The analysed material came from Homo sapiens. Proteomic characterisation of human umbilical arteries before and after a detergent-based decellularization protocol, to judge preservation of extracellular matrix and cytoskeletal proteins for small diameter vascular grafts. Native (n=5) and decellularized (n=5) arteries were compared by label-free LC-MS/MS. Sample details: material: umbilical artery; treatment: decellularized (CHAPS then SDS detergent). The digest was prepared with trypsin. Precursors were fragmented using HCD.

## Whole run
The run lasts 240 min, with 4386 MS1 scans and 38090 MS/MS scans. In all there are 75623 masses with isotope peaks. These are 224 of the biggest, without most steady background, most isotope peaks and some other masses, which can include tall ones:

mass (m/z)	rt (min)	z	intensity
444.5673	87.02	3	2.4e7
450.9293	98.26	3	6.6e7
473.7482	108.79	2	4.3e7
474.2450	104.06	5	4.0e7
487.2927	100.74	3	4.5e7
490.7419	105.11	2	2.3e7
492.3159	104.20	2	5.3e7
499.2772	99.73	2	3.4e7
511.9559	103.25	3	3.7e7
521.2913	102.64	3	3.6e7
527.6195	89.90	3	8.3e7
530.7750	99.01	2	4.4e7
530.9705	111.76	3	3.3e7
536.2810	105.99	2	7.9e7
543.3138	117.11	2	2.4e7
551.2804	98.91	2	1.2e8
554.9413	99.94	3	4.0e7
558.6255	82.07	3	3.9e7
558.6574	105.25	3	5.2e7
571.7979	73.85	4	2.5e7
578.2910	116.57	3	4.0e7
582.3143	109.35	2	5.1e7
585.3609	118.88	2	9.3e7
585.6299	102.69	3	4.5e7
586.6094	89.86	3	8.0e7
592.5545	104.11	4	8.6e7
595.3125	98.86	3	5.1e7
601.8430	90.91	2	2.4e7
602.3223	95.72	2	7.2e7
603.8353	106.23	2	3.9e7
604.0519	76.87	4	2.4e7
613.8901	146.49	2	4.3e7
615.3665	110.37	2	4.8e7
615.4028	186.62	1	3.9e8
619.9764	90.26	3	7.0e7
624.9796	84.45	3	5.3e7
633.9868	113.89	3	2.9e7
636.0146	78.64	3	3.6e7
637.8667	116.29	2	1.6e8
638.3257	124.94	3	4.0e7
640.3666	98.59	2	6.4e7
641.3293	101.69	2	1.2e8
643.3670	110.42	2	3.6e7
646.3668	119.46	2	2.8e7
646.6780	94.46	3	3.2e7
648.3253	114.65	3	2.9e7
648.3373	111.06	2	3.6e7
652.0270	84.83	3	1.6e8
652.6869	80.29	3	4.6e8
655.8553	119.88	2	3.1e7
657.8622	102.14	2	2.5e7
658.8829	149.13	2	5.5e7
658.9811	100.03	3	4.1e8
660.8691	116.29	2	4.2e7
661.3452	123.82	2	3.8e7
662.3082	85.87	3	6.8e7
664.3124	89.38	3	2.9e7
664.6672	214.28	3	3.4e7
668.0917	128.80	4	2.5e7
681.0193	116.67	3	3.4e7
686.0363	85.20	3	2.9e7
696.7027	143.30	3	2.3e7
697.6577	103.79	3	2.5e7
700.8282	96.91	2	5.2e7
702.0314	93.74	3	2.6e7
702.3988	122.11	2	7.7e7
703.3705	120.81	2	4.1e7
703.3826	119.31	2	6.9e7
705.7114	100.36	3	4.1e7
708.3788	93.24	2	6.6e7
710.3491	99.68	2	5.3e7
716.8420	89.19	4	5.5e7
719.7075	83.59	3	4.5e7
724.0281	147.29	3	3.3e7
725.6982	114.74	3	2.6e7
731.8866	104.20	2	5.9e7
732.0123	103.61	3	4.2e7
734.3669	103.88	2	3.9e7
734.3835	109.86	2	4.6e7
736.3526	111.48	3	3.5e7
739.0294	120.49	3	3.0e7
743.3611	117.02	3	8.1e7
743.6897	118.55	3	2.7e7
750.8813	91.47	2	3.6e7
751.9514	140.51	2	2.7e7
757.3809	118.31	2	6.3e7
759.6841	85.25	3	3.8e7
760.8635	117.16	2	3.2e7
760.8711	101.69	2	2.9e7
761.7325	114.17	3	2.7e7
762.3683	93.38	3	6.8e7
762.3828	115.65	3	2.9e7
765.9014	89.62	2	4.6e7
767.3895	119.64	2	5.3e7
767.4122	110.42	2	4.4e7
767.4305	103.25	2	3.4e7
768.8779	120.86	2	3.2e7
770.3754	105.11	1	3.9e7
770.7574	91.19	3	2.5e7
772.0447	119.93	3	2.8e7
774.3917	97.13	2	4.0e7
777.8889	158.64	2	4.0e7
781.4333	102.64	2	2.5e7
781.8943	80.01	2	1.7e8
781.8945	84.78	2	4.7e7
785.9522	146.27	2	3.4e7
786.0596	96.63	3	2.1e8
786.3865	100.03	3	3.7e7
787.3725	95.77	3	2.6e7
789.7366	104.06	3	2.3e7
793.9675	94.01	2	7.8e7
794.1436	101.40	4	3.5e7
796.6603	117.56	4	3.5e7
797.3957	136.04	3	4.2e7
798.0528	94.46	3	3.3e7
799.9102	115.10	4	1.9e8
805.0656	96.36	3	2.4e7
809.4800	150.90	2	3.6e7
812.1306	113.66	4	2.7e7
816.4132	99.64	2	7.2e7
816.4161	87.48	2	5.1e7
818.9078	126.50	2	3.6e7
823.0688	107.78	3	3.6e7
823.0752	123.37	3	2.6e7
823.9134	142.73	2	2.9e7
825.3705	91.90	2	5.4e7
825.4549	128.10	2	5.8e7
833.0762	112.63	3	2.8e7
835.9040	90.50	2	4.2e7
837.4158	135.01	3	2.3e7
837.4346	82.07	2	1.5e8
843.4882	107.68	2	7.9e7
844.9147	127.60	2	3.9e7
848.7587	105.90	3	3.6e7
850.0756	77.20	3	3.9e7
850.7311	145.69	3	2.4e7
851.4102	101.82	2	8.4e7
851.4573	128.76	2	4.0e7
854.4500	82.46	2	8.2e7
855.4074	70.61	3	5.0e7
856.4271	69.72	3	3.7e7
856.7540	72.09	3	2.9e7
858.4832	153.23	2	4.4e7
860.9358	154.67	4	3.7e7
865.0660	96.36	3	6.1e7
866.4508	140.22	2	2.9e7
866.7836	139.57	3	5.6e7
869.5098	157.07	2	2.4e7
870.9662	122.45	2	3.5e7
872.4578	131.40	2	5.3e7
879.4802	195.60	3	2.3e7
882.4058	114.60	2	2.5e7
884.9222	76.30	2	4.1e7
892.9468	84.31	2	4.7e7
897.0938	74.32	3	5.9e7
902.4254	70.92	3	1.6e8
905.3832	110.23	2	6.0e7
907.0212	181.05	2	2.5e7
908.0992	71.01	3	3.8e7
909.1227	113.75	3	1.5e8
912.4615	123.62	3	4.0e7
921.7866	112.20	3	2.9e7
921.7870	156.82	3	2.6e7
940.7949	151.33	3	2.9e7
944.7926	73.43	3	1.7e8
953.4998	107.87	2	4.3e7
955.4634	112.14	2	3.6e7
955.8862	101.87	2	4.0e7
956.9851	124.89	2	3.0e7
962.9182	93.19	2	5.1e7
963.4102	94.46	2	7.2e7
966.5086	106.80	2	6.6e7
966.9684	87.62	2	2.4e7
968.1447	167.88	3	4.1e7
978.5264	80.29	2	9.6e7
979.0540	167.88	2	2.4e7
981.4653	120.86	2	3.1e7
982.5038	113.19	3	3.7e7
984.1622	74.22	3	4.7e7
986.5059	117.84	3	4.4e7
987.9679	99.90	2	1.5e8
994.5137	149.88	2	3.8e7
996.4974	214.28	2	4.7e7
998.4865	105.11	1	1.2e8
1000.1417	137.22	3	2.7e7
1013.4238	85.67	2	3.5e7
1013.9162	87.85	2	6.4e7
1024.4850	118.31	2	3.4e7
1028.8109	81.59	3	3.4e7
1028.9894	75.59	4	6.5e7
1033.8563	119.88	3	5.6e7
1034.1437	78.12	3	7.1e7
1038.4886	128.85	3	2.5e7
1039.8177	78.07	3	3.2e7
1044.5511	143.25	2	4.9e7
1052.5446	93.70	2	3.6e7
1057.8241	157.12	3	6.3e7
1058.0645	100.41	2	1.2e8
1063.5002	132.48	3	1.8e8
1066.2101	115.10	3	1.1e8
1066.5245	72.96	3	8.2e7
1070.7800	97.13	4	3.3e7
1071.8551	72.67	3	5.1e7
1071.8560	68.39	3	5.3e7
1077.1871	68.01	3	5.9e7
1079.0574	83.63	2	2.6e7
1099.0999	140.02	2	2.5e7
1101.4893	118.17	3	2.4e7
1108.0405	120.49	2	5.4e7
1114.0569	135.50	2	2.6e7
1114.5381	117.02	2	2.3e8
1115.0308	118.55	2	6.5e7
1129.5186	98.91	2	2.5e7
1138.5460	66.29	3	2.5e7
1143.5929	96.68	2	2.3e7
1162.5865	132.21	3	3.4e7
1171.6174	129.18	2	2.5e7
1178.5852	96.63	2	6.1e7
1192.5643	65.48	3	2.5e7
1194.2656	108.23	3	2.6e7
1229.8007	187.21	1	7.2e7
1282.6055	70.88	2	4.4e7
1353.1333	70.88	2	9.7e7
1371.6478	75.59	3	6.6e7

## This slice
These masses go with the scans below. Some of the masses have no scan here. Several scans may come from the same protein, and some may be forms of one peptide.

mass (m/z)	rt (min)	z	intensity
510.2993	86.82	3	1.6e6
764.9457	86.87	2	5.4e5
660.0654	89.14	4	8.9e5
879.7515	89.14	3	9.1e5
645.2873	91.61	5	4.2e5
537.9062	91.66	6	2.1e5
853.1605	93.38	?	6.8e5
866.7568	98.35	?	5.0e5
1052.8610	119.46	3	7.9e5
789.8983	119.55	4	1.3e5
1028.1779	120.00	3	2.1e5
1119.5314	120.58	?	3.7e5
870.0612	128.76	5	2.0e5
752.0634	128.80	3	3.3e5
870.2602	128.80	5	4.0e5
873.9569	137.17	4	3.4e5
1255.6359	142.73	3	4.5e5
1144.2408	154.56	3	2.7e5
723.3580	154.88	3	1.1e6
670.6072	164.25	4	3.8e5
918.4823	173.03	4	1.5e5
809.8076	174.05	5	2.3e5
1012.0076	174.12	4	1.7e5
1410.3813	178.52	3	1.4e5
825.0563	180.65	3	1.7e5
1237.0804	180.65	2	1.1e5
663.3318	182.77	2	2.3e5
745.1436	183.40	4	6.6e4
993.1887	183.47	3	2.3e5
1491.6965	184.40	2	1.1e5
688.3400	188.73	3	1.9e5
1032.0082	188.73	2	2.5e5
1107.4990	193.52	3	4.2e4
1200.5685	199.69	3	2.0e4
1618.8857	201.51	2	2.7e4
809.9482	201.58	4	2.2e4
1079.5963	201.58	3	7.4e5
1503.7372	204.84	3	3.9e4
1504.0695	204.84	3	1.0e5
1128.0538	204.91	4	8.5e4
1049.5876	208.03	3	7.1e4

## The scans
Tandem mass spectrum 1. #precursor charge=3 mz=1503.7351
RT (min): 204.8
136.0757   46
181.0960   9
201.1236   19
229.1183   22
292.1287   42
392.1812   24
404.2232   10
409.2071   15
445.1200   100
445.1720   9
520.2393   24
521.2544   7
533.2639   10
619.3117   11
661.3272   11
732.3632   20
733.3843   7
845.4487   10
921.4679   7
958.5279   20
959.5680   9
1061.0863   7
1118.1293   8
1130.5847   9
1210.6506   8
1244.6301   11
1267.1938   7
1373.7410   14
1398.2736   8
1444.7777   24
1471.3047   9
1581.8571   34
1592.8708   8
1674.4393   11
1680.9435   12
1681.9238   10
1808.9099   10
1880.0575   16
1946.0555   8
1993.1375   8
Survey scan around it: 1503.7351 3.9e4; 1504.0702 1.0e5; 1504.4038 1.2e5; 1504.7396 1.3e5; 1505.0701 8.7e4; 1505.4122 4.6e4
Peptide call: DLYQVSNTELYEIFTC[+57.0215]LGELGAIAQVHAENGDIIAQEQTR (90%)
Protein: Dihydropyrimidinase-related protein 3 (DPYSL3, Q14195)
Explained peaks: 136.0757 (immonium Y); 201.1236 (a2); 229.1183 (b2); 292.1287 (internal-YQ); 392.1812 (b3); 404.2232 (y3); 520.2393 (b4); 533.2639 (y4); 619.3117 (b5); 661.3272 (y5); 732.3632 (y6); 845.4487 (y7); 958.5279 (y8); 1130.5847 (y10); 1244.6301 (y11); 1808.9099 (y16)

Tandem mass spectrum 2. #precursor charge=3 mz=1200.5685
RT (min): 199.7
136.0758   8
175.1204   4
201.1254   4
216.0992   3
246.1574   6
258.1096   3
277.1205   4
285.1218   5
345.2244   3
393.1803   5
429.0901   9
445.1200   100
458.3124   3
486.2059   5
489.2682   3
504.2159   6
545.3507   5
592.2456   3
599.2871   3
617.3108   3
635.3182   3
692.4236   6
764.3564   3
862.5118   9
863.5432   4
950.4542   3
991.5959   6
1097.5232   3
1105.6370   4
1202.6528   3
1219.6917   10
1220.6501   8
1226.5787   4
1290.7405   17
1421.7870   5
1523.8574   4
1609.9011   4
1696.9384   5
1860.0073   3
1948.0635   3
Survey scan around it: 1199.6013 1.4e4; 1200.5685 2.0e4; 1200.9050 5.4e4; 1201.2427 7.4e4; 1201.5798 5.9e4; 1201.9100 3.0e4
Peptide call: EAGYTIEWFEVISQSYSSTMANNEGLFSLVAR (99%)
Protein: Nicotinamide N-methyltransferase (NNMT, P40261)
Explained peaks: 136.0758 (immonium Y); 175.1204 (y1); 246.1574 (y2); 258.1096 (b3); 345.2244 (y3); 393.1803 (internal-AGYT); 458.3124 (y4); 504.2159 (b5-H2O); 545.3507 (y5); 592.2456 (internal-EWFE); 617.3108 (b6-H2O); 635.3182 (b6); 692.4236 (y6); 764.3564 (b7); 862.5118 (y8); 950.4542 (b8); 991.5959 (y9); 1097.5232 (b9); 1105.6370 (y10); 1202.6528 (y11-NH3); 1219.6917 (y11); 1226.5787 (b10); 1290.7405 (y12); 1421.7870 (y13)

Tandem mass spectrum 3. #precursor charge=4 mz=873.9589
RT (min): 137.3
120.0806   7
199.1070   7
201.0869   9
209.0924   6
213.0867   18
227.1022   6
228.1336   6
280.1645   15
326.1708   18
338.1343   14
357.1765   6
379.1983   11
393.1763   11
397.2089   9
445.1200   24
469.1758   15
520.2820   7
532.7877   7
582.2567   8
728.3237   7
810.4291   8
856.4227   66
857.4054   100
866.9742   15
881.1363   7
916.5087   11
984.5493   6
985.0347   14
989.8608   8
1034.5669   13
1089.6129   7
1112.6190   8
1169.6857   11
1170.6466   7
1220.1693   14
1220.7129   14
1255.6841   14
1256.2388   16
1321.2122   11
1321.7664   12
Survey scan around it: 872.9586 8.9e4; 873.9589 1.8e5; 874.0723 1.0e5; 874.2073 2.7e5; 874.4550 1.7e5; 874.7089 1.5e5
Peptide call: EPVAEPDIMATNGVVHVITNVLQPPANRPQER at M+1 (75%)
Protein: Transforming growth factor-beta-induced protein ig-h3 (TGFBI, Q15582), if the peptide is right
Explained peaks: 199.1070 (a2); 209.0924 (b2-H2O); 227.1022 (b2); 326.1708 (b3); 379.1983 (b4-H2O); 397.2089 (b4); 532.7877 (y9++); 810.4291 (y14++); 866.9742 (y15++); 881.1363 (y24+++); 916.5087 (y16++); 985.0347 (y17++); 1034.5669 (y18++); 1112.6190 (y20++); 1220.1693 (y22++); 1255.6841 (y23++); 1321.2122 (y24++)

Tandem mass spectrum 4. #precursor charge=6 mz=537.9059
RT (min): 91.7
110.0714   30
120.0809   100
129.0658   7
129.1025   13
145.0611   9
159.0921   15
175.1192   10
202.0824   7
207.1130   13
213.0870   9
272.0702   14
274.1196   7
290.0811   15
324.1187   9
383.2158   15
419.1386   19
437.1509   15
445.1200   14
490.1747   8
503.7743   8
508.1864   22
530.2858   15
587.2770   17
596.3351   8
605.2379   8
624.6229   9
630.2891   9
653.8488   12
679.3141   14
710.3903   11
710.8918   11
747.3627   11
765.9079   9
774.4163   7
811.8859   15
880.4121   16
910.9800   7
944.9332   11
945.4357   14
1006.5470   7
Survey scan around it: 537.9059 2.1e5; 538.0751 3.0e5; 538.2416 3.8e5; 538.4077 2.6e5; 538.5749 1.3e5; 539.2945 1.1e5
Peptide call: EC[+57.0215]FAPFSGGSFFEHEGRPLC[+57.0215]ENHFHAR (90%)
Protein: Transforming growth factor beta-1-induced transcript 1 protein (TGFB1I1, O43294)
Explained peaks: 110.0714 (immonium H); 120.0809 (immonium F); 145.0611 (internal-SG); 175.1192 (y1); 202.0824 (internal-SGG); 272.0702 (b2-H2O); 274.1196 (internal-LC[+57.0215]); 290.0811 (b2); 383.2158 (y3); 419.1386 (b3-H2O); 437.1509 (b3); 490.1747 (b4-H2O); 508.1864 (b4); 530.2858 (y4); 587.2770 (y14+++); 605.2379 (b5); 630.2891 (y15+++); 679.3141 (y16+++); 747.3627 (y12++); 811.8859 (y13++); 880.4121 (y14++); 944.9332 (y15++); 945.4357 (y15++ isotope)

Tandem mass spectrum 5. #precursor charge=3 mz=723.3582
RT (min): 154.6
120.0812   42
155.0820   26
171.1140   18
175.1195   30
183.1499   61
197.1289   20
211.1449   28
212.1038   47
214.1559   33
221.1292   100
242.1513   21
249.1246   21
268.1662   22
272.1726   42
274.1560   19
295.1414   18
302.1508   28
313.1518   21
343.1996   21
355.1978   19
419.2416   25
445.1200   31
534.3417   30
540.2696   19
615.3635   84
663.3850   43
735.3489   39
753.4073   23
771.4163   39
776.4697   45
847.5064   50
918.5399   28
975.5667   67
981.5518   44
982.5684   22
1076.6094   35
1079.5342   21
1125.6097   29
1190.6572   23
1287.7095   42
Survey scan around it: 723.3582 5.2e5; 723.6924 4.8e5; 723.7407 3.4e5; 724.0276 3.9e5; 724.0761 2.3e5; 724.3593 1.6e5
Peptide call: TFGGAPGFPLGSPLSS[+79.9663]PVFPR (80%) or TFGGAPGFPLGSPLS[+79.9663]SPVFPR (10%)
These differ only in where the modification sits.
Protein: Desmin (DES, P17661)
Explained peaks (top candidate): 120.0812 (immonium F); 175.1195 (y1); 221.1292 (a2); 249.1246 (b2); 268.1662 (internal-PLG); 272.1726 (y2); 302.1508 (internal-PGF); 355.1978 (internal-PLGS); 419.2416 (y3); 540.2696 (y9++); 615.3635 (y5); 735.3489 (b8); 771.4163 (y7-H3PO4); 981.5518 (y9-H3PO4); 982.5684 (y9-H3PO4 isotope); 1079.5342 (y9); 1125.6097 (y11-H3PO4)

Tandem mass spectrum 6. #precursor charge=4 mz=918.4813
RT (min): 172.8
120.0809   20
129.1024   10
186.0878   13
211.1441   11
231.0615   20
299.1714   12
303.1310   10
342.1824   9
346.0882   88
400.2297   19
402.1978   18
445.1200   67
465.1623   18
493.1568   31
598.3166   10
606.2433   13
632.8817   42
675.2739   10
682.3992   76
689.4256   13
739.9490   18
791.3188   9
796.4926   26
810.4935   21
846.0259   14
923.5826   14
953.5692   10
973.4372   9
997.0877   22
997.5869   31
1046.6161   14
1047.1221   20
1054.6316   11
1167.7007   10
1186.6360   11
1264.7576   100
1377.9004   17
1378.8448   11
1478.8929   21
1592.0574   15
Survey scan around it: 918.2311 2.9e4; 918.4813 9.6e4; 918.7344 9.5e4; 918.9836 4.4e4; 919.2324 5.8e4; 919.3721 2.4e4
Peptide call: DDDFLGGAEC[+57.0215]SLGQIVSSQVLTLPLMLKPGKPAGR at M+1 (90%)
Protein: Copine-1 (CPNE1, Q99829)
Explained peaks: 120.0809 (immonium F); 186.0878 (internal-GQ); 211.1441 (internal-LP); 231.0615 (b2); 299.1714 (internal-LGQ); 303.1310 (internal-SSQ); 342.1824 (internal-PLM); 346.0882 (b3); 400.2297 (y4); 402.1978 (internal-VSSQ); 465.1623 (a4); 493.1568 (b4); 606.2433 (b5); 632.8817 (y12++); 682.3992 (y7); 689.4256 (y13++); 739.9490 (y14++); 791.3188 (b8); 796.4926 (y15++); 810.4935 (y8); 846.0259 (y16++); 923.5826 (y9); 953.5692 (y18++); 997.0877 (y19++); 997.5869 (y19++ isotope); 1046.6161 (y20++); 1047.1221 (y20++ isotope); 1054.6316 (y10); 1167.7007 (y11); 1264.7576 (y12); 1478.8929 (y14)

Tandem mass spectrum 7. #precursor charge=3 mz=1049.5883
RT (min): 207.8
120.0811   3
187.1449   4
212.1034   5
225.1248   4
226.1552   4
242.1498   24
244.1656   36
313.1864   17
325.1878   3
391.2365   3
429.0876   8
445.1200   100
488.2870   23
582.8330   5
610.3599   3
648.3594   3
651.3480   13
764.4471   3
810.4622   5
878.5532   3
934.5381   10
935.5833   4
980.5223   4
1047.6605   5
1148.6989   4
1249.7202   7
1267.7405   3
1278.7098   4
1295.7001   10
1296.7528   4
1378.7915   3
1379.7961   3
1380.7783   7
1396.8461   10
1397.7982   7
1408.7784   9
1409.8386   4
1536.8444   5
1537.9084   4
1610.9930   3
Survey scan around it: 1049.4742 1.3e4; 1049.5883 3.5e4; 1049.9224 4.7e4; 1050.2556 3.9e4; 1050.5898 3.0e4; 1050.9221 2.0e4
Peptide call: IQALNGPLRSNMIQTIFTTIGLLYPFPK (99%)
Protein: Tenascin (TNC, P24821)
Explained peaks: 120.0811 (immonium F); 225.1248 (b2-NH3); 226.1552 (y2-H2O); 242.1498 (b2); 244.1656 (y2); 313.1864 (b3); 391.2365 (y3); 488.2870 (y4); 582.8330 (b11++); 648.3594 (b12++); 651.3480 (y5); 764.4471 (y6); 810.4622 (b15-H2O++); 934.5381 (y8); 1047.6605 (y9); 1148.6989 (y10); 1249.7202 (y11); 1278.7098 (b12-NH3); 1295.7001 (b12); 1378.7915 (b25++); 1379.7961 (y12-NH3); 1380.7783 (a13); 1396.8461 (y12); 1408.7784 (b13); 1536.8444 (b14); 1610.9930 (y14)

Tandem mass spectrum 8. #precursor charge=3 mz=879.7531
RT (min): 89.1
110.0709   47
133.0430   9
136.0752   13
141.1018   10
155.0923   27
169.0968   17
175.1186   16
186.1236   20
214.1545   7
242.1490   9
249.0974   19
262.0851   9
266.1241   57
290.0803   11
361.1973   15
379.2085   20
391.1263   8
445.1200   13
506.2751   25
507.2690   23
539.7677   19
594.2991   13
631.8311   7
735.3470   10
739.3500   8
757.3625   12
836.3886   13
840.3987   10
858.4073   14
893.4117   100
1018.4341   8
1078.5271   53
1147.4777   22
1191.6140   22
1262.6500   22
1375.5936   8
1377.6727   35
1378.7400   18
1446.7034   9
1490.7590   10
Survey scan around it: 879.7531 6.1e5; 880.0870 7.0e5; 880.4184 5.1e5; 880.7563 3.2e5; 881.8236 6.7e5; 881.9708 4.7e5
Peptide call: HQIQSYTC[+57.0215]EIDALK[+57.0215]GTNDSLMR (90%)
Protein: Desmin (DES, P17661)
Explained peaks: 110.0709 (immonium H); 133.0430 (immonium C(cam)); 136.0752 (immonium Y); 175.1186 (y1); 214.1545 (internal-QI-CO); 242.1490 (internal-QI); 249.0974 (b2-NH3); 262.0851 (internal-TC[+57.0215]); 266.1241 (b2); 290.0803 (internal-C[+57.0215]E); 361.1973 (b3-H2O); 379.2085 (b3); 391.1263 (internal-TC[+57.0215]E); 506.2751 (y4); 507.2690 (b4); 539.7677 (y9++); 594.2991 (b5); 631.8311 (y11++); 735.3470 (y6); 739.3500 (b6-H2O); 757.3625 (b6); 836.3886 (y7); 840.3987 (b7-H2O); 858.4073 (b7); 893.4117 (y8); 1018.4341 (b8); 1078.5271 (y9); 1147.4777 (b9); 1191.6140 (y10); 1262.6500 (y11); 1375.5936 (b11); 1377.6727 (y12); 1490.7590 (y13)

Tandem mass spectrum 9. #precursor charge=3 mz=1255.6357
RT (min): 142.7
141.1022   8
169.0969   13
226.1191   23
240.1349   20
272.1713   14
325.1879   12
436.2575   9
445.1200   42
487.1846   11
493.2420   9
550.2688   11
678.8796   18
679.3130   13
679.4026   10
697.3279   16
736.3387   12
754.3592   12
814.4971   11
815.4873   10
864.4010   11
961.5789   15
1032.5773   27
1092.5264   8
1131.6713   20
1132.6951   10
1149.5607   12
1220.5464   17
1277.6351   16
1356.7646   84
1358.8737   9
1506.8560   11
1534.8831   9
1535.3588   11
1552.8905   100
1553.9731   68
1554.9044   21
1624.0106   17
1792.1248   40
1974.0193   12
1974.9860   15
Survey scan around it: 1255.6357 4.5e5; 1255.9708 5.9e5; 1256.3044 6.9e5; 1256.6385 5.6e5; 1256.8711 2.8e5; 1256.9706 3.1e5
Peptide call: DGQEGPIGPP[+15.9949]GPQGEQGVEGAPAAPVPQVAFSAALSLPR (30%)
Protein: EMILIN-1 (EMILIN1, Q9Y6C2), if the peptide is right
Explained peaks: 141.1022 (internal-AP-CO); 169.0969 (internal-AP); 226.1191 (internal-PQ); 240.1349 (internal-APA); 272.1713 (y2); 325.1879 (internal-VPQ); 436.2575 (internal-PAAPV); 487.1846 (b5); 493.2420 (internal-PP[+15.9949]GPQ); 550.2688 (internal-PP[+15.9949]GPQG); 678.8796 (y13++); 679.3130 (b7-H2O); 697.3279 (b7); 736.3387 (b8-H2O); 754.3592 (b8); 814.4971 (y8); 815.4873 (y8 isotope); 961.5789 (y9); 1032.5773 (y10); 1131.6713 (y11); 1356.7646 (y13); 1534.8831 (y15-H2O); 1552.8905 (y15)

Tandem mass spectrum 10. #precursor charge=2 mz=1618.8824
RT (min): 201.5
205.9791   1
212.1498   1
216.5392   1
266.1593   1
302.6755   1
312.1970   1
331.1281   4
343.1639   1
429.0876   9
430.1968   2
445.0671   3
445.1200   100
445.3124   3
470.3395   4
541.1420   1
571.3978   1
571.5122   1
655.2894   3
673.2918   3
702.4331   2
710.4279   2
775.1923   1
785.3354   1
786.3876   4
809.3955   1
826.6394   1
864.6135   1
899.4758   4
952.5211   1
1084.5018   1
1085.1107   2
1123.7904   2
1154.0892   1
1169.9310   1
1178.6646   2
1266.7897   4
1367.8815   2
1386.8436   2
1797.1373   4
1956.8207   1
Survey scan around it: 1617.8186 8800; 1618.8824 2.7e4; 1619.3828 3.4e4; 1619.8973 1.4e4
Peptide call: SENVQDLLLLDVTPLSLGIETAGGVMTPLIK (90%)
Protein: Heat shock-related 70 kDa protein 2 (HSPA2, P54652)
Explained peaks: 331.1281 (b3); 430.1968 (b4); 470.3395 (y4); 571.3978 (y5); 655.2894 (b6-H2O); 673.2918 (b6); 702.4331 (y6); 786.3876 (b7); 899.4758 (b8); 1386.8436 (y14)

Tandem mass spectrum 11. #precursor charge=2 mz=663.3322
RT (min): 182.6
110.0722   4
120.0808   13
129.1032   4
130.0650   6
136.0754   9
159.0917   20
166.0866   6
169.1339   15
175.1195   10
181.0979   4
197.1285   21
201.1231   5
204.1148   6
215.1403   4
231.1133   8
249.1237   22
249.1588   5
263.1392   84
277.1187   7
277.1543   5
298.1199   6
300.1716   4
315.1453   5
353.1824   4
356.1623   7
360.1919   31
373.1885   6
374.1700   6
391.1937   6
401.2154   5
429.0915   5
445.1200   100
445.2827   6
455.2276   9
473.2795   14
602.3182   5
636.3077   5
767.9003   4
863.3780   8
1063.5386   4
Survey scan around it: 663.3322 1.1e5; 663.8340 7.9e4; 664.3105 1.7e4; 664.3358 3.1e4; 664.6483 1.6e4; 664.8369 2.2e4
Peptide call: EFPVYLWQPF (99%)
Protein: Protein Niban 1 (NIBAN1, Q9BZQ8)
Explained peaks: 120.0808 (immonium F); 136.0754 (immonium Y); 159.0917 (immonium W); 166.0866 (y1); 249.1237 (a2); 263.1392 (y2); 277.1187 (b2); 356.1623 (b3-H2O); 360.1919 (internal-PVY); 373.1885 (y3-H2O); 374.1700 (b3); 391.1937 (y3); 455.2276 (b4-H2O); 473.2795 (internal-PVYL); 636.3077 (b5); 1063.5386 (b8)

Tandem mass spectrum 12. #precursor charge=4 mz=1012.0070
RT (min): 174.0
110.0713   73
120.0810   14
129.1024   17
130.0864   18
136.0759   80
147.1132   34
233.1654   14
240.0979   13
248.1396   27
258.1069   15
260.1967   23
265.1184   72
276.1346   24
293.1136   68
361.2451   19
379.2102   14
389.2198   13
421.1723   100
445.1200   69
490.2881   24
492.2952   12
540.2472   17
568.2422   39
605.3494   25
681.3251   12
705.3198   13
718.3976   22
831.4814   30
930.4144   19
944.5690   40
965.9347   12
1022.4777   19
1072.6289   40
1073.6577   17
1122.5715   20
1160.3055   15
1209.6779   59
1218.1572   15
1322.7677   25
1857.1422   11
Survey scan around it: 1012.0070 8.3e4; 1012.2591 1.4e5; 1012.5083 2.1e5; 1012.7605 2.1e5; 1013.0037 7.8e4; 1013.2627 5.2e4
Peptide call: YEQFIFADHTNMIHVENVYEEILHQILLDETLK (90%)
Protein: Protein Niban 1 (NIBAN1, Q9BZQ8)
Explained peaks: 110.0713 (immonium H); 120.0810 (immonium F); 129.1024 (y1-H2O); 130.0864 (y1-NH3); 136.0759 (immonium Y); 147.1132 (y1); 240.0979 (internal-EQ-H2O); 248.1396 (internal-QF-CO); 258.1069 (internal-EQ); 260.1967 (y2); 265.1184 (a2); 276.1346 (internal-QF); 293.1136 (b2); 361.2451 (y3); 379.2102 (internal-LHQ); 389.2198 (internal-QFI); 421.1723 (b3); 490.2881 (y4); 492.2952 (internal-ILHQ); 540.2472 (a4); 568.2422 (b4); 605.3494 (y10++); 681.3251 (b5); 718.3976 (y6); 831.4814 (y7); 944.5690 (y8); 1072.6289 (y9); 1209.6779 (y10); 1218.1572 (y20++); 1322.7677 (y11)

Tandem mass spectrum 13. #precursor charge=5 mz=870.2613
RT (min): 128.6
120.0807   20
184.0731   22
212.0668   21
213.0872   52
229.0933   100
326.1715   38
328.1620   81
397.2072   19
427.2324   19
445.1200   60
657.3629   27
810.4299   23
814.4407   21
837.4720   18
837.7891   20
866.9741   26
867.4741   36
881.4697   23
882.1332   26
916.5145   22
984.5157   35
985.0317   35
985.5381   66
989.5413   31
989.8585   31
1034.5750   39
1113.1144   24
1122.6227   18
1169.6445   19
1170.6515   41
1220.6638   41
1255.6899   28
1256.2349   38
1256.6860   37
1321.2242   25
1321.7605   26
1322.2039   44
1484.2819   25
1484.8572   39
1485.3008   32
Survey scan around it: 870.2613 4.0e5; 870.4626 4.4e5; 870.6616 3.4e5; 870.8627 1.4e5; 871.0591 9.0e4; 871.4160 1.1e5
Peptide call: NNVVSVNKEPVAEPDIMATNGVVHVITNVLQPPANRPQER at M+1 (85%)
Protein: Transforming growth factor-beta-induced protein ig-h3 (TGFBI, Q15582)
Explained peaks: 212.0668 (b2-NH3); 229.0933 (b2); 326.1715 (internal-EPV); 328.1620 (b3); 397.2072 (internal-EPVA); 427.2324 (b4); 810.4299 (y14++); 837.4720 (y23+++); 866.9741 (y15++); 867.4741 (y15++ isotope); 916.5145 (y16++); 984.5157 (b9); 985.0317 (y17++); 985.5381 (y17++ isotope); 989.5413 (y27+++); 1034.5750 (y18++); 1169.6445 (y21++); 1255.6899 (y23++); 1321.2242 (y24++)

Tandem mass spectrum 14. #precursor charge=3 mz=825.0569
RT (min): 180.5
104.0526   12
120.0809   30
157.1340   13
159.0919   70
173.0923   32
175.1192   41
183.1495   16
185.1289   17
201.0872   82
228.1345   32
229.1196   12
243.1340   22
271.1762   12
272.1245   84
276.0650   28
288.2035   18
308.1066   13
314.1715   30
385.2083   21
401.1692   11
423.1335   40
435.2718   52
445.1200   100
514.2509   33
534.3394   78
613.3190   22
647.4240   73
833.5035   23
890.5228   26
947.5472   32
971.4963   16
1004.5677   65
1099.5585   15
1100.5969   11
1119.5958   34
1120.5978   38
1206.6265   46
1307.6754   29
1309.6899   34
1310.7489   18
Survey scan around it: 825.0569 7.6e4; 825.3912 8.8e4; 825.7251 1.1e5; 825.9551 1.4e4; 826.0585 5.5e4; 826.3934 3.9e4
Peptide call: AEALEVFC[+57.0215]DMTSDGGGWIVFLR (99%)
Protein: Tenascin (TNC, P24821)
Explained peaks: 104.0526 (immonium M); 120.0809 (immonium F); 157.1340 (internal-AL-CO); 159.0919 (immonium W); 173.0923 (a2); 175.1192 (y1); 185.1289 (internal-AL); 201.0872 (b2); 229.1196 (internal-EV); 243.1340 (internal-LE); 271.1762 (y2-NH3); 272.1245 (b3); 276.0650 (internal-C[+57.0215]D); 288.2035 (y2); 308.1066 (internal-FC[+57.0215]); 314.1715 (internal-EAL); 385.2083 (b4); 423.1335 (internal-FC[+57.0215]D); 435.2718 (y3); 514.2509 (b5); 534.3394 (y4); 613.3190 (b6); 647.4240 (y5); 833.5035 (y6); 890.5228 (y7); 947.5472 (y8); 1004.5677 (y9); 1119.5958 (y10); 1120.5978 (y10 isotope); 1206.6265 (y11); 1307.6754 (y12)

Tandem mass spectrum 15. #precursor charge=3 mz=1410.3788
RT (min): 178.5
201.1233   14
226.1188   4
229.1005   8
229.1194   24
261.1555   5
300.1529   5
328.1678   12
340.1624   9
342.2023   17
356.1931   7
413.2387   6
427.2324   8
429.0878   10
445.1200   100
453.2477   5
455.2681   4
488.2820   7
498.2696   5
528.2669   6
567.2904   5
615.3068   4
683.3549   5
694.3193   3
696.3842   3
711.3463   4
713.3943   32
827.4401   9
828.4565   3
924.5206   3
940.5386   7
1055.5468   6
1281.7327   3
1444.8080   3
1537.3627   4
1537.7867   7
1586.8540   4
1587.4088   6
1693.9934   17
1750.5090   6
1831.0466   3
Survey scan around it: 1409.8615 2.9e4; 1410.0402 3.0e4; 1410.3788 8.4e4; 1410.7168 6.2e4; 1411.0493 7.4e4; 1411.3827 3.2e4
Peptide call: DLIADSNPMVVANAVAALSEISESHPNSNLLDLNPQNINK at M+1 (60%) or DLIADSNPMVVANAVAALSEISESHPNSN[+0.9840]LLDLNPQNINK (10%) or DLIADSNPMVVAN[+0.9840]AVAALSEISESHPNSNLLDLNPQNINK (10%) or DLIADSNPMVVANAVAALSEISESHPN[+0.9840]SNLLDLNPQNINK (5%)
Protein: AP-2 complex subunit beta (AP2B1, P63010)
Explained peaks (top candidate): 201.1233 (a2); 229.1194 (b2); 261.1555 (y2); 300.1529 (internal-IAD); 328.1678 (internal-PMV); 340.1624 (internal-NPQ); 342.2023 (b3); 356.1931 (internal-QNI); 413.2387 (b4); 427.2324 (internal-PMVV); 453.2477 (internal-LNPQ); 488.2820 (y4); 498.2696 (internal-PMVVA); 528.2669 (b5); 567.2904 (internal-PQNIN); 615.3068 (b6); 713.3943 (y6); 827.4401 (y7); 828.4565 (y7 isotope); 940.5386 (y8); 1055.5468 (y9); 1281.7327 (y11)

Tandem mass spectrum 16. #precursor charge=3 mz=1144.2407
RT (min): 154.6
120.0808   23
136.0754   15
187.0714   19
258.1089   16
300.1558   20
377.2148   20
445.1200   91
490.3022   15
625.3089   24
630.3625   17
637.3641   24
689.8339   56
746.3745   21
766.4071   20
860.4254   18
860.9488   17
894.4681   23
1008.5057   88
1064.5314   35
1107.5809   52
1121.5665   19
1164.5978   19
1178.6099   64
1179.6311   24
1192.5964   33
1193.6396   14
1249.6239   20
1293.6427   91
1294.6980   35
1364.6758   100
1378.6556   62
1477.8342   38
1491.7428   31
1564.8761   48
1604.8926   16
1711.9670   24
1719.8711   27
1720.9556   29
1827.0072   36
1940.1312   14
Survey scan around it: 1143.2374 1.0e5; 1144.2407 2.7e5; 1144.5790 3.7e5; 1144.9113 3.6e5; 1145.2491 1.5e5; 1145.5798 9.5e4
Peptide call: LGTTRTPSSYGAGELLDFSLADAVNQEFLTTR (99%)
Protein: Desmin (DES, P17661)
Explained peaks: 120.0808 (immonium F); 136.0754 (immonium Y); 187.0714 (internal-GE); 258.1089 (internal-QE); 300.1558 (internal-GEL); 377.2148 (y3); 490.3022 (y4); 625.3089 (b13++); 630.3625 (b6); 637.3641 (y5); 689.8339 (b14++); 746.3745 (b15++); 766.4071 (y6); 860.4254 (b17++); 894.4681 (y7); 1008.5057 (y8); 1064.5314 (b10); 1107.5809 (y9); 1121.5665 (b11); 1164.5978 (a12); 1178.6099 (y10); 1179.6311 (y10 isotope); 1192.5964 (b12); 1249.6239 (b13); 1293.6427 (y11); 1364.6758 (y12); 1378.6556 (b14); 1491.7428 (b15); 1719.8711 (b17)

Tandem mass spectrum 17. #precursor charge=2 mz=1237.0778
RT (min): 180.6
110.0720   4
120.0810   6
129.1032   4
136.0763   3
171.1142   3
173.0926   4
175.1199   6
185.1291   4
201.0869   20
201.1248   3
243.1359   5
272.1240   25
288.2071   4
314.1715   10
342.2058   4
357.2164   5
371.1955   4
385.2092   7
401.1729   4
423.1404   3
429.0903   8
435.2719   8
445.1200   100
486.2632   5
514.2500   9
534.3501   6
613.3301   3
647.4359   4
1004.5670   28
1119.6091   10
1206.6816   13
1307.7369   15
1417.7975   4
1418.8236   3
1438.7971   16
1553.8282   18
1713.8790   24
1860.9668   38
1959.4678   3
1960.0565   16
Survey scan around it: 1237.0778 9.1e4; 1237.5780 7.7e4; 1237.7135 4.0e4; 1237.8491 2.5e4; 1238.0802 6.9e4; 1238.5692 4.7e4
The same neutral mass as scan 14, in a different charge state and at about the same time. Shared peaks include that scan's b6, y1, y2, y3, y4, y5, y9 and y10.
Peptide call: AEALEVFC[+57.0215]DMTSDGGGWIVFLR (99%)
Protein: Tenascin (TNC, P24821)
Explained peaks: 120.0810 (immonium F); 173.0926 (a2); 175.1199 (y1); 201.0869 (b2); 272.1240 (b3); 288.2071 (y2); 314.1715 (internal-EAL); 342.2058 (internal-LEV); 357.2164 (a4); 385.2092 (b4); 423.1404 (internal-FC[+57.0215]D); 435.2719 (y3); 486.2632 (a5); 514.2500 (b5); 534.3501 (y4); 613.3301 (b6); 647.4359 (y5); 1004.5670 (y9); 1119.6091 (y10)

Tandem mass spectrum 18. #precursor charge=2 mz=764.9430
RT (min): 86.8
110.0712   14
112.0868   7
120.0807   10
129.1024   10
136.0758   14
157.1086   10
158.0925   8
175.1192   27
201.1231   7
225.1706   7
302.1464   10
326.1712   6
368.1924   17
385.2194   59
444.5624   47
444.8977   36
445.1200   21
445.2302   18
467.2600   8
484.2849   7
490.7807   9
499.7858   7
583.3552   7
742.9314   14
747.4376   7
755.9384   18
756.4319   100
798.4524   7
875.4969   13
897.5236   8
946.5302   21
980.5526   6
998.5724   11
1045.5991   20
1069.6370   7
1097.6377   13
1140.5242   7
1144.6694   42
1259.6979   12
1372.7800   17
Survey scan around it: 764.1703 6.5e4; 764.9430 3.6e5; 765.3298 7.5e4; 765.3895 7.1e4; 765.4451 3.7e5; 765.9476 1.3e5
Peptide call: RLDVVAGSVTVLSGR (99%)
Protein: EMILIN-1 (EMILIN1, Q9Y6C2)
Explained peaks: 112.0868 (immonium R-NH3); 157.1086 (y1-H2O); 158.0925 (y1-NH3); 175.1192 (y1); 201.1231 (internal-VT); 302.1464 (y3-NH3); 368.1924 (b3-NH3); 385.2194 (b3); 467.2600 (b4-NH3); 484.2849 (b4); 490.7807 (b10-H2O++); 499.7858 (b10++); 583.3552 (b5); 755.9384 (precursor-H2O++); 756.4319 (precursor-NH3++); 798.4524 (b8); 875.4969 (y9); 897.5236 (b9); 946.5302 (y10); 980.5526 (b10-H2O); 998.5724 (b10); 1045.5991 (y11); 1069.6370 (a11); 1097.6377 (b11); 1144.6694 (y12); 1259.6979 (y13); 1372.7800 (y14)

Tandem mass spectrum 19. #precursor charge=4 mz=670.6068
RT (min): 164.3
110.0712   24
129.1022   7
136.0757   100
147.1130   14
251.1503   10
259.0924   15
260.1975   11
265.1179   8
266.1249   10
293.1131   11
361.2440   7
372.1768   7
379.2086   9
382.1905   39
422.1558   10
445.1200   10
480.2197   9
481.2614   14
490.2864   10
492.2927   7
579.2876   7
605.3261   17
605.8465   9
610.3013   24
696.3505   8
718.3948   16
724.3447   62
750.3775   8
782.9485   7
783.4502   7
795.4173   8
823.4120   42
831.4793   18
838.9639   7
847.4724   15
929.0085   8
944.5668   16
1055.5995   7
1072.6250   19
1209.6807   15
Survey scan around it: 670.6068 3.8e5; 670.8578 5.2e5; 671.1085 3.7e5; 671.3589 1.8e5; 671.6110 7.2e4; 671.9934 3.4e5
Against scan 12, this peptide measures about 1365.60 Da lighter. Shared peaks include scan 12's y2, y3, y4, y6, y7, y8, y9 and y10.
Peptide call: MIHVENVYEEILHQILLDETLK (99%)
Protein: Protein Niban 1 (NIBAN1, Q9BZQ8)
Explained peaks: 110.0712 (immonium H); 129.1022 (y1-H2O); 136.0757 (immonium Y); 147.1130 (y1); 251.1503 (internal-IH); 259.0924 (internal-EE); 260.1975 (y2); 265.1179 (internal-YE-CO); 266.1249 (internal-HQ); 293.1131 (internal-YE); 361.2440 (y3); 372.1768 (internal-EEI); 379.2086 (internal-LHQ); 382.1905 (b3); 422.1558 (internal-YEE); 480.2197 (internal-HVEN); 481.2614 (b4); 490.2864 (y4); 492.2927 (internal-ILHQ); 579.2876 (b14+++); 610.3013 (b5); 696.3505 (a6); 718.3948 (y6); 724.3447 (b6); 782.9485 (y13++); 783.4502 (y13++ isotope); 795.4173 (a7); 823.4120 (b7); 831.4793 (y7); 838.9639 (y14-NH3++); 847.4724 (y14++); 929.0085 (y15++); 944.5668 (y8); 1055.5995 (y9-NH3); 1072.6250 (y9); 1209.6807 (y10)

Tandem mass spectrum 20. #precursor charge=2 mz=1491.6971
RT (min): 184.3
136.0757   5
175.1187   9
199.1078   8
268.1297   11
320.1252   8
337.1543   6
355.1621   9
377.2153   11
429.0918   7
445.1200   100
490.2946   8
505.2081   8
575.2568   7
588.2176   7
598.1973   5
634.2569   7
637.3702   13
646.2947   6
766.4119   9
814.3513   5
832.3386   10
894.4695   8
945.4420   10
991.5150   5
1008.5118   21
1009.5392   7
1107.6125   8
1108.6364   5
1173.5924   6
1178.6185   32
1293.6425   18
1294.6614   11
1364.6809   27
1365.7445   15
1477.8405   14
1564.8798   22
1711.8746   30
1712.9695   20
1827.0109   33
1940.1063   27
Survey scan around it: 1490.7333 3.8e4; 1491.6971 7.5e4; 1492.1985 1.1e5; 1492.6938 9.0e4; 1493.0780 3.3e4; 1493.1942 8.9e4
Relative to scan 16, this peptide measures about 448.32 Da lighter. Shared peaks include scan 16's y4, y5, y6, y7, y8, y10, y11 and y12.
Peptide call: TPS[+79.9663]SYGAGELLDFSLADAVNQEFLTTR (75%) or TPSS[+79.9663]YGAGELLDFSLADAVNQEFLTTR (20%)
These differ only in where the modification sits.
Protein: Desmin (DES, P17661)
Explained peaks (top candidate): 136.0757 (immonium Y); 175.1187 (y1); 199.1078 (b2); 268.1297 (b3-H3PO4); 355.1621 (b4-H3PO4); 377.2153 (y3); 490.2946 (y4); 598.1973 (b5-H2O); 637.3702 (y5); 766.4119 (y6); 894.4695 (y7); 945.4420 (b10-H3PO4); 1008.5118 (y8); 1178.6185 (y10); 1293.6425 (y11); 1294.6614 (y11 isotope); 1364.6809 (y12); 1711.8746 (y15)

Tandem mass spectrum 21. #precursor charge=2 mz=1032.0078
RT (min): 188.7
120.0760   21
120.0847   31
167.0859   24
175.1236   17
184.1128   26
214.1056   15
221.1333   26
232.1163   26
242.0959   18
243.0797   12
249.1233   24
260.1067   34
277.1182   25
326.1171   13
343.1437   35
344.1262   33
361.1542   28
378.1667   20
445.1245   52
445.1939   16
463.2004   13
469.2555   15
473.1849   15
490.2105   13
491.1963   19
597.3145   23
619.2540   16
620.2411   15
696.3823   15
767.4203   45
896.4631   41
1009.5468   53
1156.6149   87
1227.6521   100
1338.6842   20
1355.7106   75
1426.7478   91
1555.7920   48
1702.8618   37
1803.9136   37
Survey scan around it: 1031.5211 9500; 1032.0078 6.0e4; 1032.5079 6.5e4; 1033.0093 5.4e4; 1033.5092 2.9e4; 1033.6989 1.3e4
Peptide call: QMTFEAQAFLEAVQFFR (99%)
Protein: Protein Niban 1 (NIBAN1, Q9BZQ8)
Explained peaks: 242.0959 (b2-H2O); 243.0797 (b2-NH3); 249.1233 (internal-TF); 260.1067 (b2); 277.1182 (internal-FE); 343.1437 (b3-H2O); 344.1262 (b3-NH3); 361.1542 (b3); 378.1667 (internal-TFE); 469.2555 (y3); 490.2105 (b4-H2O); 491.1963 (b4-NH3); 597.3145 (y4); 619.2540 (b5-H2O); 620.2411 (b5-NH3); 696.3823 (y5); 767.4203 (y6); 896.4631 (y7); 1009.5468 (y8); 1156.6149 (y9); 1227.6521 (y10); 1338.6842 (y11-NH3); 1355.7106 (y11); 1426.7478 (y12); 1555.7920 (y13); 1702.8618 (y14); 1803.9136 (y15)

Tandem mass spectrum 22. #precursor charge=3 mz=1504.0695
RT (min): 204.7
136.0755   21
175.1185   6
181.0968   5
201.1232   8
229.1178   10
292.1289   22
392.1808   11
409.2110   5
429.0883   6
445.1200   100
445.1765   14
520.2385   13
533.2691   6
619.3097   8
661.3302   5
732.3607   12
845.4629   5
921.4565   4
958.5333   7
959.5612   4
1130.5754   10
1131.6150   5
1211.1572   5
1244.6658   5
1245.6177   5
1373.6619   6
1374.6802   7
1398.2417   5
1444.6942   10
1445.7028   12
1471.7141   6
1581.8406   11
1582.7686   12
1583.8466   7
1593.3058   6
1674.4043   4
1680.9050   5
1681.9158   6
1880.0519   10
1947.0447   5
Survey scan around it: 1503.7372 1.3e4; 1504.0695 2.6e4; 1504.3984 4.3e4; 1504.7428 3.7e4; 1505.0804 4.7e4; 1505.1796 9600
Against scan 1, this peptide measures about 1.00 Da heavier. Shared peaks include that scan's b4, b5, y4, y5, y6, y7, y8 and y10. Shifted by that mass: scan 1's y11 to 1245.6177.
Peptide call: DLYQVSNTELYEIFTC[+57.0215]LGELGAIAQVHAEN[+0.9840]GDIIAQEQTR (75%) or DLYQVSNTELYEIFTC[+57.0215]LGELGAIAQVHAENGDIIAQEQTR at M+1 (5%)
Deamidation and a 13C precursor both add about 1 Da.
Protein: Dihydropyrimidinase-related protein 3 (DPYSL3, Q14195)
Explained peaks (top candidate): 136.0755 (immonium Y); 175.1185 (y1); 201.1232 (a2); 229.1178 (b2); 292.1289 (internal-YQ); 392.1808 (b3); 520.2385 (b4); 533.2691 (y4); 619.3097 (b5); 661.3302 (y5); 732.3607 (y6); 845.4629 (y7); 921.4565 (b8); 958.5333 (y8); 1130.5754 (y10); 1245.6177 (y11); 1373.6619 (y37+++); 1374.6802 (y12); 1445.7028 (y13); 1471.7141 (y27++); 1582.7686 (y14)

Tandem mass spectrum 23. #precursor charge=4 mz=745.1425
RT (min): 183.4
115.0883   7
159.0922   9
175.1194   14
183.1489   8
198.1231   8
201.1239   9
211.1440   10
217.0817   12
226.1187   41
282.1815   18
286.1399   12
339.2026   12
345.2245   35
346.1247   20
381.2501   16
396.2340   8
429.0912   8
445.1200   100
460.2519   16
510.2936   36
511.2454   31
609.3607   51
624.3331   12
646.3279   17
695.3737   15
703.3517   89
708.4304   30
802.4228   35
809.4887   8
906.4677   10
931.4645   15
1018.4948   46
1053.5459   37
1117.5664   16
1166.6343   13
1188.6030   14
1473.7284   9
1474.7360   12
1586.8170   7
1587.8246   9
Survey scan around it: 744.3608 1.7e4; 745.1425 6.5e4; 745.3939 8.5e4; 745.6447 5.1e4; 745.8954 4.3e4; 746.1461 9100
Peptide call: PLAVEVVTEDLPQLGDLAVSEVGWDGLR (99%)
Protein: Tenascin (TNC, P24821)
Explained peaks: 159.0922 (immonium W); 175.1194 (y1); 183.1489 (a2); 198.1231 (internal-PQ-CO); 201.1239 (internal-VT); 211.1440 (b2); 217.0817 (internal-SE); 226.1187 (internal-PQ); 282.1815 (b3); 286.1399 (internal-LGD); 339.2026 (internal-LPQ); 345.2245 (y3); 346.1247 (internal-TED); 381.2501 (b4); 460.2519 (y4); 510.2936 (b5); 511.2454 (internal-PQLGD); 609.3607 (b6); 624.3331 (internal-PQLGDL); 646.3279 (y5); 703.3517 (y6); 708.4304 (b7); 802.4228 (y7); 906.4677 (y17++); 931.4645 (y8); 1018.4948 (y9); 1053.5459 (b10); 1117.5664 (y10); 1166.6343 (b11); 1188.6030 (y11); 1473.7284 (y14); 1474.7360 (y14 isotope); 1586.8170 (y15); 1587.8246 (y15 isotope)

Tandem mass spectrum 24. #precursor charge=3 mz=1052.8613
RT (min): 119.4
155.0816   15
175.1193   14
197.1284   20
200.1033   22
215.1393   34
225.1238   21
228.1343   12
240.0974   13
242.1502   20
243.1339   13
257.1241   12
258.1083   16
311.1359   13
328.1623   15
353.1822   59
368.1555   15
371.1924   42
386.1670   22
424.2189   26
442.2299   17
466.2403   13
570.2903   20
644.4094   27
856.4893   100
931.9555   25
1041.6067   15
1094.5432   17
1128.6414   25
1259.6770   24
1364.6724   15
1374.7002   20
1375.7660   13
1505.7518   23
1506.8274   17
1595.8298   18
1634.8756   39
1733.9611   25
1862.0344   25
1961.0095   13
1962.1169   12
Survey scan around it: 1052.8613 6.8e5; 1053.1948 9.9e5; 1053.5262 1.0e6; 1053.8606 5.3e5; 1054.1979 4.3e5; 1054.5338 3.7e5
Peptide call: ELQAQLQEQQVQVEMDMSK[+57.0215]PDLTAALR (90%)
Protein: Desmin (DES, P17661)
Explained peaks: 175.1193 (y1); 200.1033 (internal-QA); 215.1393 (a2); 225.1238 (b2-H2O); 228.1343 (internal-QV); 240.0974 (internal-QE-H2O); 242.1502 (internal-LQ); 243.1339 (b2); 257.1241 (internal-QQ); 258.1083 (internal-QE); 328.1623 (internal-QAQ); 353.1822 (b3-H2O); 368.1555 (internal-QEQ-H2O); 371.1924 (b3); 386.1670 (internal-QEQ); 424.2189 (b4-H2O); 442.2299 (b4); 570.2903 (b5); 644.4094 (y6); 856.4893 (y8); 1041.6067 (y9); 1128.6414 (y10); 1259.6770 (y11); 1374.7002 (y12); 1505.7518 (y13)

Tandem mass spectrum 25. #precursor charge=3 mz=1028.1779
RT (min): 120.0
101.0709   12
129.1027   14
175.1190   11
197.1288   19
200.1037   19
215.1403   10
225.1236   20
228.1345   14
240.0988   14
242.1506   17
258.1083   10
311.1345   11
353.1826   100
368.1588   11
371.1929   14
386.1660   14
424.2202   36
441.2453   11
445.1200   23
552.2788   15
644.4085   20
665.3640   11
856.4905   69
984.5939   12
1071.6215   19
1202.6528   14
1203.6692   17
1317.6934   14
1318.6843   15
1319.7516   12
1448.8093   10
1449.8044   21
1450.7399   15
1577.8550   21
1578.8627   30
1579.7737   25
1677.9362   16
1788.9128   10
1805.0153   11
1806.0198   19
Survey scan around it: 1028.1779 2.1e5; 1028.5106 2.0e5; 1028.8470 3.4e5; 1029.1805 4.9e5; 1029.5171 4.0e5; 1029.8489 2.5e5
Peptide call: ELQAQLQEQQ[-17.0265]VQVEMDMSKPDLTAALR (10%) or ELQAQLQ[-17.0265]EQQVQVEMDMSKPDLTAALR (10%) or ELQAQLQEQ[-17.0265]QVQVEMDMSKPDLTAALR (10%) or ELQAQLQEQQVQ[-17.0265]VEMDMSKPDLTAALR (10%)
These differ only in where the modification sits.
Protein: Desmin (DES, P17661), if the peptide is right
Explained peaks (top candidate): 101.0709 (immonium Q); 175.1190 (y1); 200.1037 (internal-QA); 215.1403 (a2); 225.1236 (b2-H2O); 228.1345 (internal-VQ); 240.0988 (internal-QQ[-17.0265]); 242.1506 (internal-LQ); 258.1083 (internal-QE); 353.1826 (b3-H2O); 368.1588 (internal-QEQ-H2O); 371.1929 (b3); 386.1660 (internal-QEQ); 424.2202 (b4-H2O); 441.2453 (internal-LQAQ); 552.2788 (b5-H2O); 644.4085 (y6); 665.3640 (b6-H2O); 856.4905 (y8); 984.5939 (y9); 1071.6215 (y10); 1202.6528 (y11); 1203.6692 (y11 isotope); 1317.6934 (y12); 1318.6843 (y12 isotope)

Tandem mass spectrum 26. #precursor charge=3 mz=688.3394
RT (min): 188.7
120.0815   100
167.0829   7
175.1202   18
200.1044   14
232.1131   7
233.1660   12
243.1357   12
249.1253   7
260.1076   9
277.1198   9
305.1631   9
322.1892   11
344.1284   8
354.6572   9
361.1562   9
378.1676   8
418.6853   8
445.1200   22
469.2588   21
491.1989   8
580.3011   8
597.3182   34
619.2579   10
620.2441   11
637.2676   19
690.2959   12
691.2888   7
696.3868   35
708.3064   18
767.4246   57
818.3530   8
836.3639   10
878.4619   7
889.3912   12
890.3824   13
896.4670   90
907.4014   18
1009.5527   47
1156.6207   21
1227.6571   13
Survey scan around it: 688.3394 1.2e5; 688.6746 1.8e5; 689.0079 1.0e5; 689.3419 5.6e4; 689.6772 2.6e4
The same neutral mass as scan 21, at another charge and at about the same time. Shared peaks include that scan's y3, y4, y5, y6, y7, y8, y9 and y10.
Peptide call: QMTFEAQAFLEAVQFFR (99%)
Protein: Protein Niban 1 (NIBAN1, Q9BZQ8)
Explained peaks: 120.0815 (immonium F); 175.1202 (y1); 200.1044 (internal-AQ); 232.1131 (a2); 243.1357 (internal-LE); 249.1253 (internal-TF); 260.1076 (b2); 277.1198 (internal-FE); 305.1631 (y2-NH3); 322.1892 (y2); 344.1284 (b3-NH3); 361.1562 (b3); 378.1676 (internal-TFE); 469.2588 (y3); 491.1989 (b4-NH3); 597.3182 (y4); 619.2579 (b5-H2O); 620.2441 (b5-NH3); 637.2676 (b5); 690.2959 (b6-H2O); 691.2888 (b6-H2O isotope); 696.3868 (y5); 708.3064 (b6); 767.4246 (y6); 818.3530 (b7-H2O); 836.3639 (b7); 878.4619 (y7-H2O); 889.3912 (b8-H2O); 890.3824 (b8-NH3); 896.4670 (y7); 907.4014 (b8); 1009.5527 (y8); 1156.6207 (y9); 1227.6571 (y10)

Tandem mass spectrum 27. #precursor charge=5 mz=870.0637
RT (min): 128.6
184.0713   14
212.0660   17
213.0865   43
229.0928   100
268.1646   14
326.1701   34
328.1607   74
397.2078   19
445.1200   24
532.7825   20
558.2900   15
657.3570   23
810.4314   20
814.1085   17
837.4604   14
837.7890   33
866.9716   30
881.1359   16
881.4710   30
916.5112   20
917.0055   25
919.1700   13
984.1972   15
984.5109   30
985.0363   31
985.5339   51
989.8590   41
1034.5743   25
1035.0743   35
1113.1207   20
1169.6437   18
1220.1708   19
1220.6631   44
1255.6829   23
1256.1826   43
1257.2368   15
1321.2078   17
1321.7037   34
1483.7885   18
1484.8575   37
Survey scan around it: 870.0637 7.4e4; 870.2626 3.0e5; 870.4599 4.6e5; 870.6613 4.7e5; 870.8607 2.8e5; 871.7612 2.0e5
Peptide call: NNVVSVNKEPVAEPDIMATNGVVHVITNVLQPPANRPQER (90%)
Protein: Transforming growth factor-beta-induced protein ig-h3 (TGFBI, Q15582)
Explained peaks: 212.0660 (b2-NH3); 213.0865 (internal-PD); 229.0928 (b2); 268.1646 (internal-PVA); 326.1701 (internal-EPV); 328.1607 (b3); 397.2078 (internal-EPVA); 532.7825 (y9++); 810.4314 (y14++); 837.4604 (y23+++); 837.7890 (y23+++ isotope); 866.9716 (y15++); 881.1359 (y24+++); 881.4710 (y24+++ isotope); 916.5112 (y16++); 917.0055 (y16++ isotope); 984.5109 (b9); 985.0363 (y17++); 985.5339 (y17++ isotope); 1034.5743 (y18++); 1035.0743 (y18++ isotope); 1169.6437 (y21++); 1220.1708 (y22++); 1220.6631 (y22++ isotope); 1255.6829 (y23++); 1256.1826 (y23++ isotope); 1321.2078 (y24++); 1321.7037 (y24++ isotope); 1483.7885 (y27++)

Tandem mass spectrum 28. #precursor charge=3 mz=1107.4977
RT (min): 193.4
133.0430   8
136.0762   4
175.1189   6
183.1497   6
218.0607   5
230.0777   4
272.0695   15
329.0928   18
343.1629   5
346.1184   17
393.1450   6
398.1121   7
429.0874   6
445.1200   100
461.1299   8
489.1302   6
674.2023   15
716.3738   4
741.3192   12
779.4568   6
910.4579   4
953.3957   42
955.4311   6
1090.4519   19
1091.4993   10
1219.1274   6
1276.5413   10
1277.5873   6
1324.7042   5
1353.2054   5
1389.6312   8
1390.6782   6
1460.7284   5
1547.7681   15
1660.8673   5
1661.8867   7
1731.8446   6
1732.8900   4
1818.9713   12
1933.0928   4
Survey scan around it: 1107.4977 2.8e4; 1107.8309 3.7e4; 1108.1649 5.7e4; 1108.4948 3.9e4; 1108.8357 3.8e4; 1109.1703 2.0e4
Peptide call: C[+57.0215]Q[-17.0265]GC[+57.0215]QGPILDNYISALSALWHPDC[+57.0215]FVC[+57.0215]R (25%) or C[+57.0215]QGC[+57.0215]Q[-17.0265]GPILDNYISALSALWHPDC[+57.0215]FVC[+57.0215]R (10%)
These differ only in where the modification sits.
Protein: Transforming growth factor beta-1-induced transcript 1 protein (TGFB1I1, O43294), if the peptide is right
Explained peaks (top candidate): 133.0430 (a1); 136.0762 (immonium Y); 175.1189 (y1); 272.0695 (b2); 329.0928 (b3); 343.1629 (internal-LDN); 346.1184 (internal-GC[+57.0215]Q); 393.1450 (internal-DNY); 461.1299 (a4); 489.1302 (b4); 674.2023 (b6); 716.3738 (internal-PILDNY); 741.3192 (y5); 953.3957 (y7); 1090.4519 (y8); 1276.5413 (y9); 1389.6312 (y10); 1731.8446 (y14)

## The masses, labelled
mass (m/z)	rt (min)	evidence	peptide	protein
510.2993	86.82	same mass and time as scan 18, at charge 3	RLDVVAGSVTVLSGR	EMILIN1
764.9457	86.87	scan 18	RLDVVAGSVTVLSGR	EMILIN1
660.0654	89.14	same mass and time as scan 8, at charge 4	HQIQSYTC[+57.0215]EIDALK[+57.0215]GTNDSLMR	DES
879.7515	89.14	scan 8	HQIQSYTC[+57.0215]EIDALK[+57.0215]GTNDSLMR	DES
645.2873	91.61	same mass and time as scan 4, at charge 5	EC[+57.0215]FAPFSGGSFFEHEGRPLC[+57.0215]ENHFHAR	TGFB1I1
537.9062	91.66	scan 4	EC[+57.0215]FAPFSGGSFFEHEGRPLC[+57.0215]ENHFHAR	TGFB1I1
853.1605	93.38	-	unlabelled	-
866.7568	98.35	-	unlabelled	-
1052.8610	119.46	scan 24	ELQAQLQEQQVQVEMDMSK[+57.0215]PDLTAALR	DES
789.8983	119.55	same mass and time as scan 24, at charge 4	ELQAQLQEQQVQVEMDMSK[+57.0215]PDLTAALR	DES
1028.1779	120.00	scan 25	ELQAQLQEQQ[-17.0265]VQVEMDMSKPDLTAALR (only a guess)	DES, if the peptide is right
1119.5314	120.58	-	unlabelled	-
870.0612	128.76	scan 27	NNVVSVNKEPVAEPDIMATNGVVHVITNVLQPPANRPQER	TGFBI
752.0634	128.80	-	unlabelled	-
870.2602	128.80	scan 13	NNVVSVNKEPVAEPDIMATNGVVHVITNVLQPPANRPQER at M+1	TGFBI
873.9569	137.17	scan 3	EPVAEPDIMATNGVVHVITNVLQPPANRPQER at M+1 (uncertain)	TGFBI, if the peptide is right
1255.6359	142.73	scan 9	DGQEGPIGPP[+15.9949]GPQGEQGVEGAPAAPVPQVAFSAALSLPR (only a guess)	EMILIN1, if the peptide is right
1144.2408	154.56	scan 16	LGTTRTPSSYGAGELLDFSLADAVNQEFLTTR	DES
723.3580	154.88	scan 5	TFGGAPGFPLGSPLSS[+79.9663]PVFPR (site uncertain)	DES
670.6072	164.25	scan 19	MIHVENVYEEILHQILLDETLK	NIBAN1
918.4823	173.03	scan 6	DDDFLGGAEC[+57.0215]SLGQIVSSQVLTLPLMLKPGKPAGR at M+1	CPNE1
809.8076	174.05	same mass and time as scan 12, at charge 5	YEQFIFADHTNMIHVENVYEEILHQILLDETLK	NIBAN1
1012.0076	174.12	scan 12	YEQFIFADHTNMIHVENVYEEILHQILLDETLK	NIBAN1
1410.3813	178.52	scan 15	DLIADSNPMVVANAVAALSEISESHPNSNLLDLNPQNINK at M+1 (modification uncertain)	AP2B1
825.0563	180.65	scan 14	AEALEVFC[+57.0215]DMTSDGGGWIVFLR	TNC
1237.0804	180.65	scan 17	AEALEVFC[+57.0215]DMTSDGGGWIVFLR	TNC
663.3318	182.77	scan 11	EFPVYLWQPF	NIBAN1
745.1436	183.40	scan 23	PLAVEVVTEDLPQLGDLAVSEVGWDGLR	TNC
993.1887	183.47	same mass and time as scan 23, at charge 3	PLAVEVVTEDLPQLGDLAVSEVGWDGLR	TNC
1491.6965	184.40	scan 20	TPS[+79.9663]SYGAGELLDFSLADAVNQEFLTTR (site uncertain)	DES
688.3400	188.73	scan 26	QMTFEAQAFLEAVQFFR	NIBAN1
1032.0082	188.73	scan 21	QMTFEAQAFLEAVQFFR	NIBAN1
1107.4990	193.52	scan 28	C[+57.0215]Q[-17.0265]GC[+57.0215]QGPILDNYISALSALWHPDC[+57.0215]FVC[+57.0215]R (only a guess)	TGFB1I1, if the peptide is right
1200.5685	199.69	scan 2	EAGYTIEWFEVISQSYSSTMANNEGLFSLVAR	NNMT
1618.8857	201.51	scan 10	SENVQDLLLLDVTPLSLGIETAGGVMTPLIK	HSPA2
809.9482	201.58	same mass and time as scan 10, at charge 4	SENVQDLLLLDVTPLSLGIETAGGVMTPLIK	HSPA2
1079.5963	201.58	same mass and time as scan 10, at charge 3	SENVQDLLLLDVTPLSLGIETAGGVMTPLIK	HSPA2
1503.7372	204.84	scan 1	DLYQVSNTELYEIFTC[+57.0215]LGELGAIAQVHAENGDIIAQEQTR	DPYSL3
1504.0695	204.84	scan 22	DLYQVSNTELYEIFTC[+57.0215]LGELGAIAQVHAEN[+0.9840]GDIIAQEQTR (uncertain)	DPYSL3
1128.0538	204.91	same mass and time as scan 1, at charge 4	DLYQVSNTELYEIFTC[+57.0215]LGELGAIAQVHAENGDIIAQEQTR	DPYSL3
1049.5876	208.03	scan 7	IQALNGPLRSNMIQTIFTTIGLLYPFPK	TNC

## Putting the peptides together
- Scans 5, 8, 16, 20 and 24: 5 peptides of Desmin (DES, P17661). These scans cover residues 17-37, 74-105, 249-275 and 326-347 of its 470 residues. Scan 25 may belong here too.
- Scans 7, 14, 17 and 23: 3 peptides of Tenascin (TNC, P24821). These scans cover residues 1337-1364, 1955-1982 and 2007-2028 of its 2201 residues.
- Scans 11, 12, 19, 21 and 26: 4 peptides of Protein Niban 1 (NIBAN1, Q9BZQ8). These scans cover residues 161-170, 205-221 and 523-555 of its 928 residues.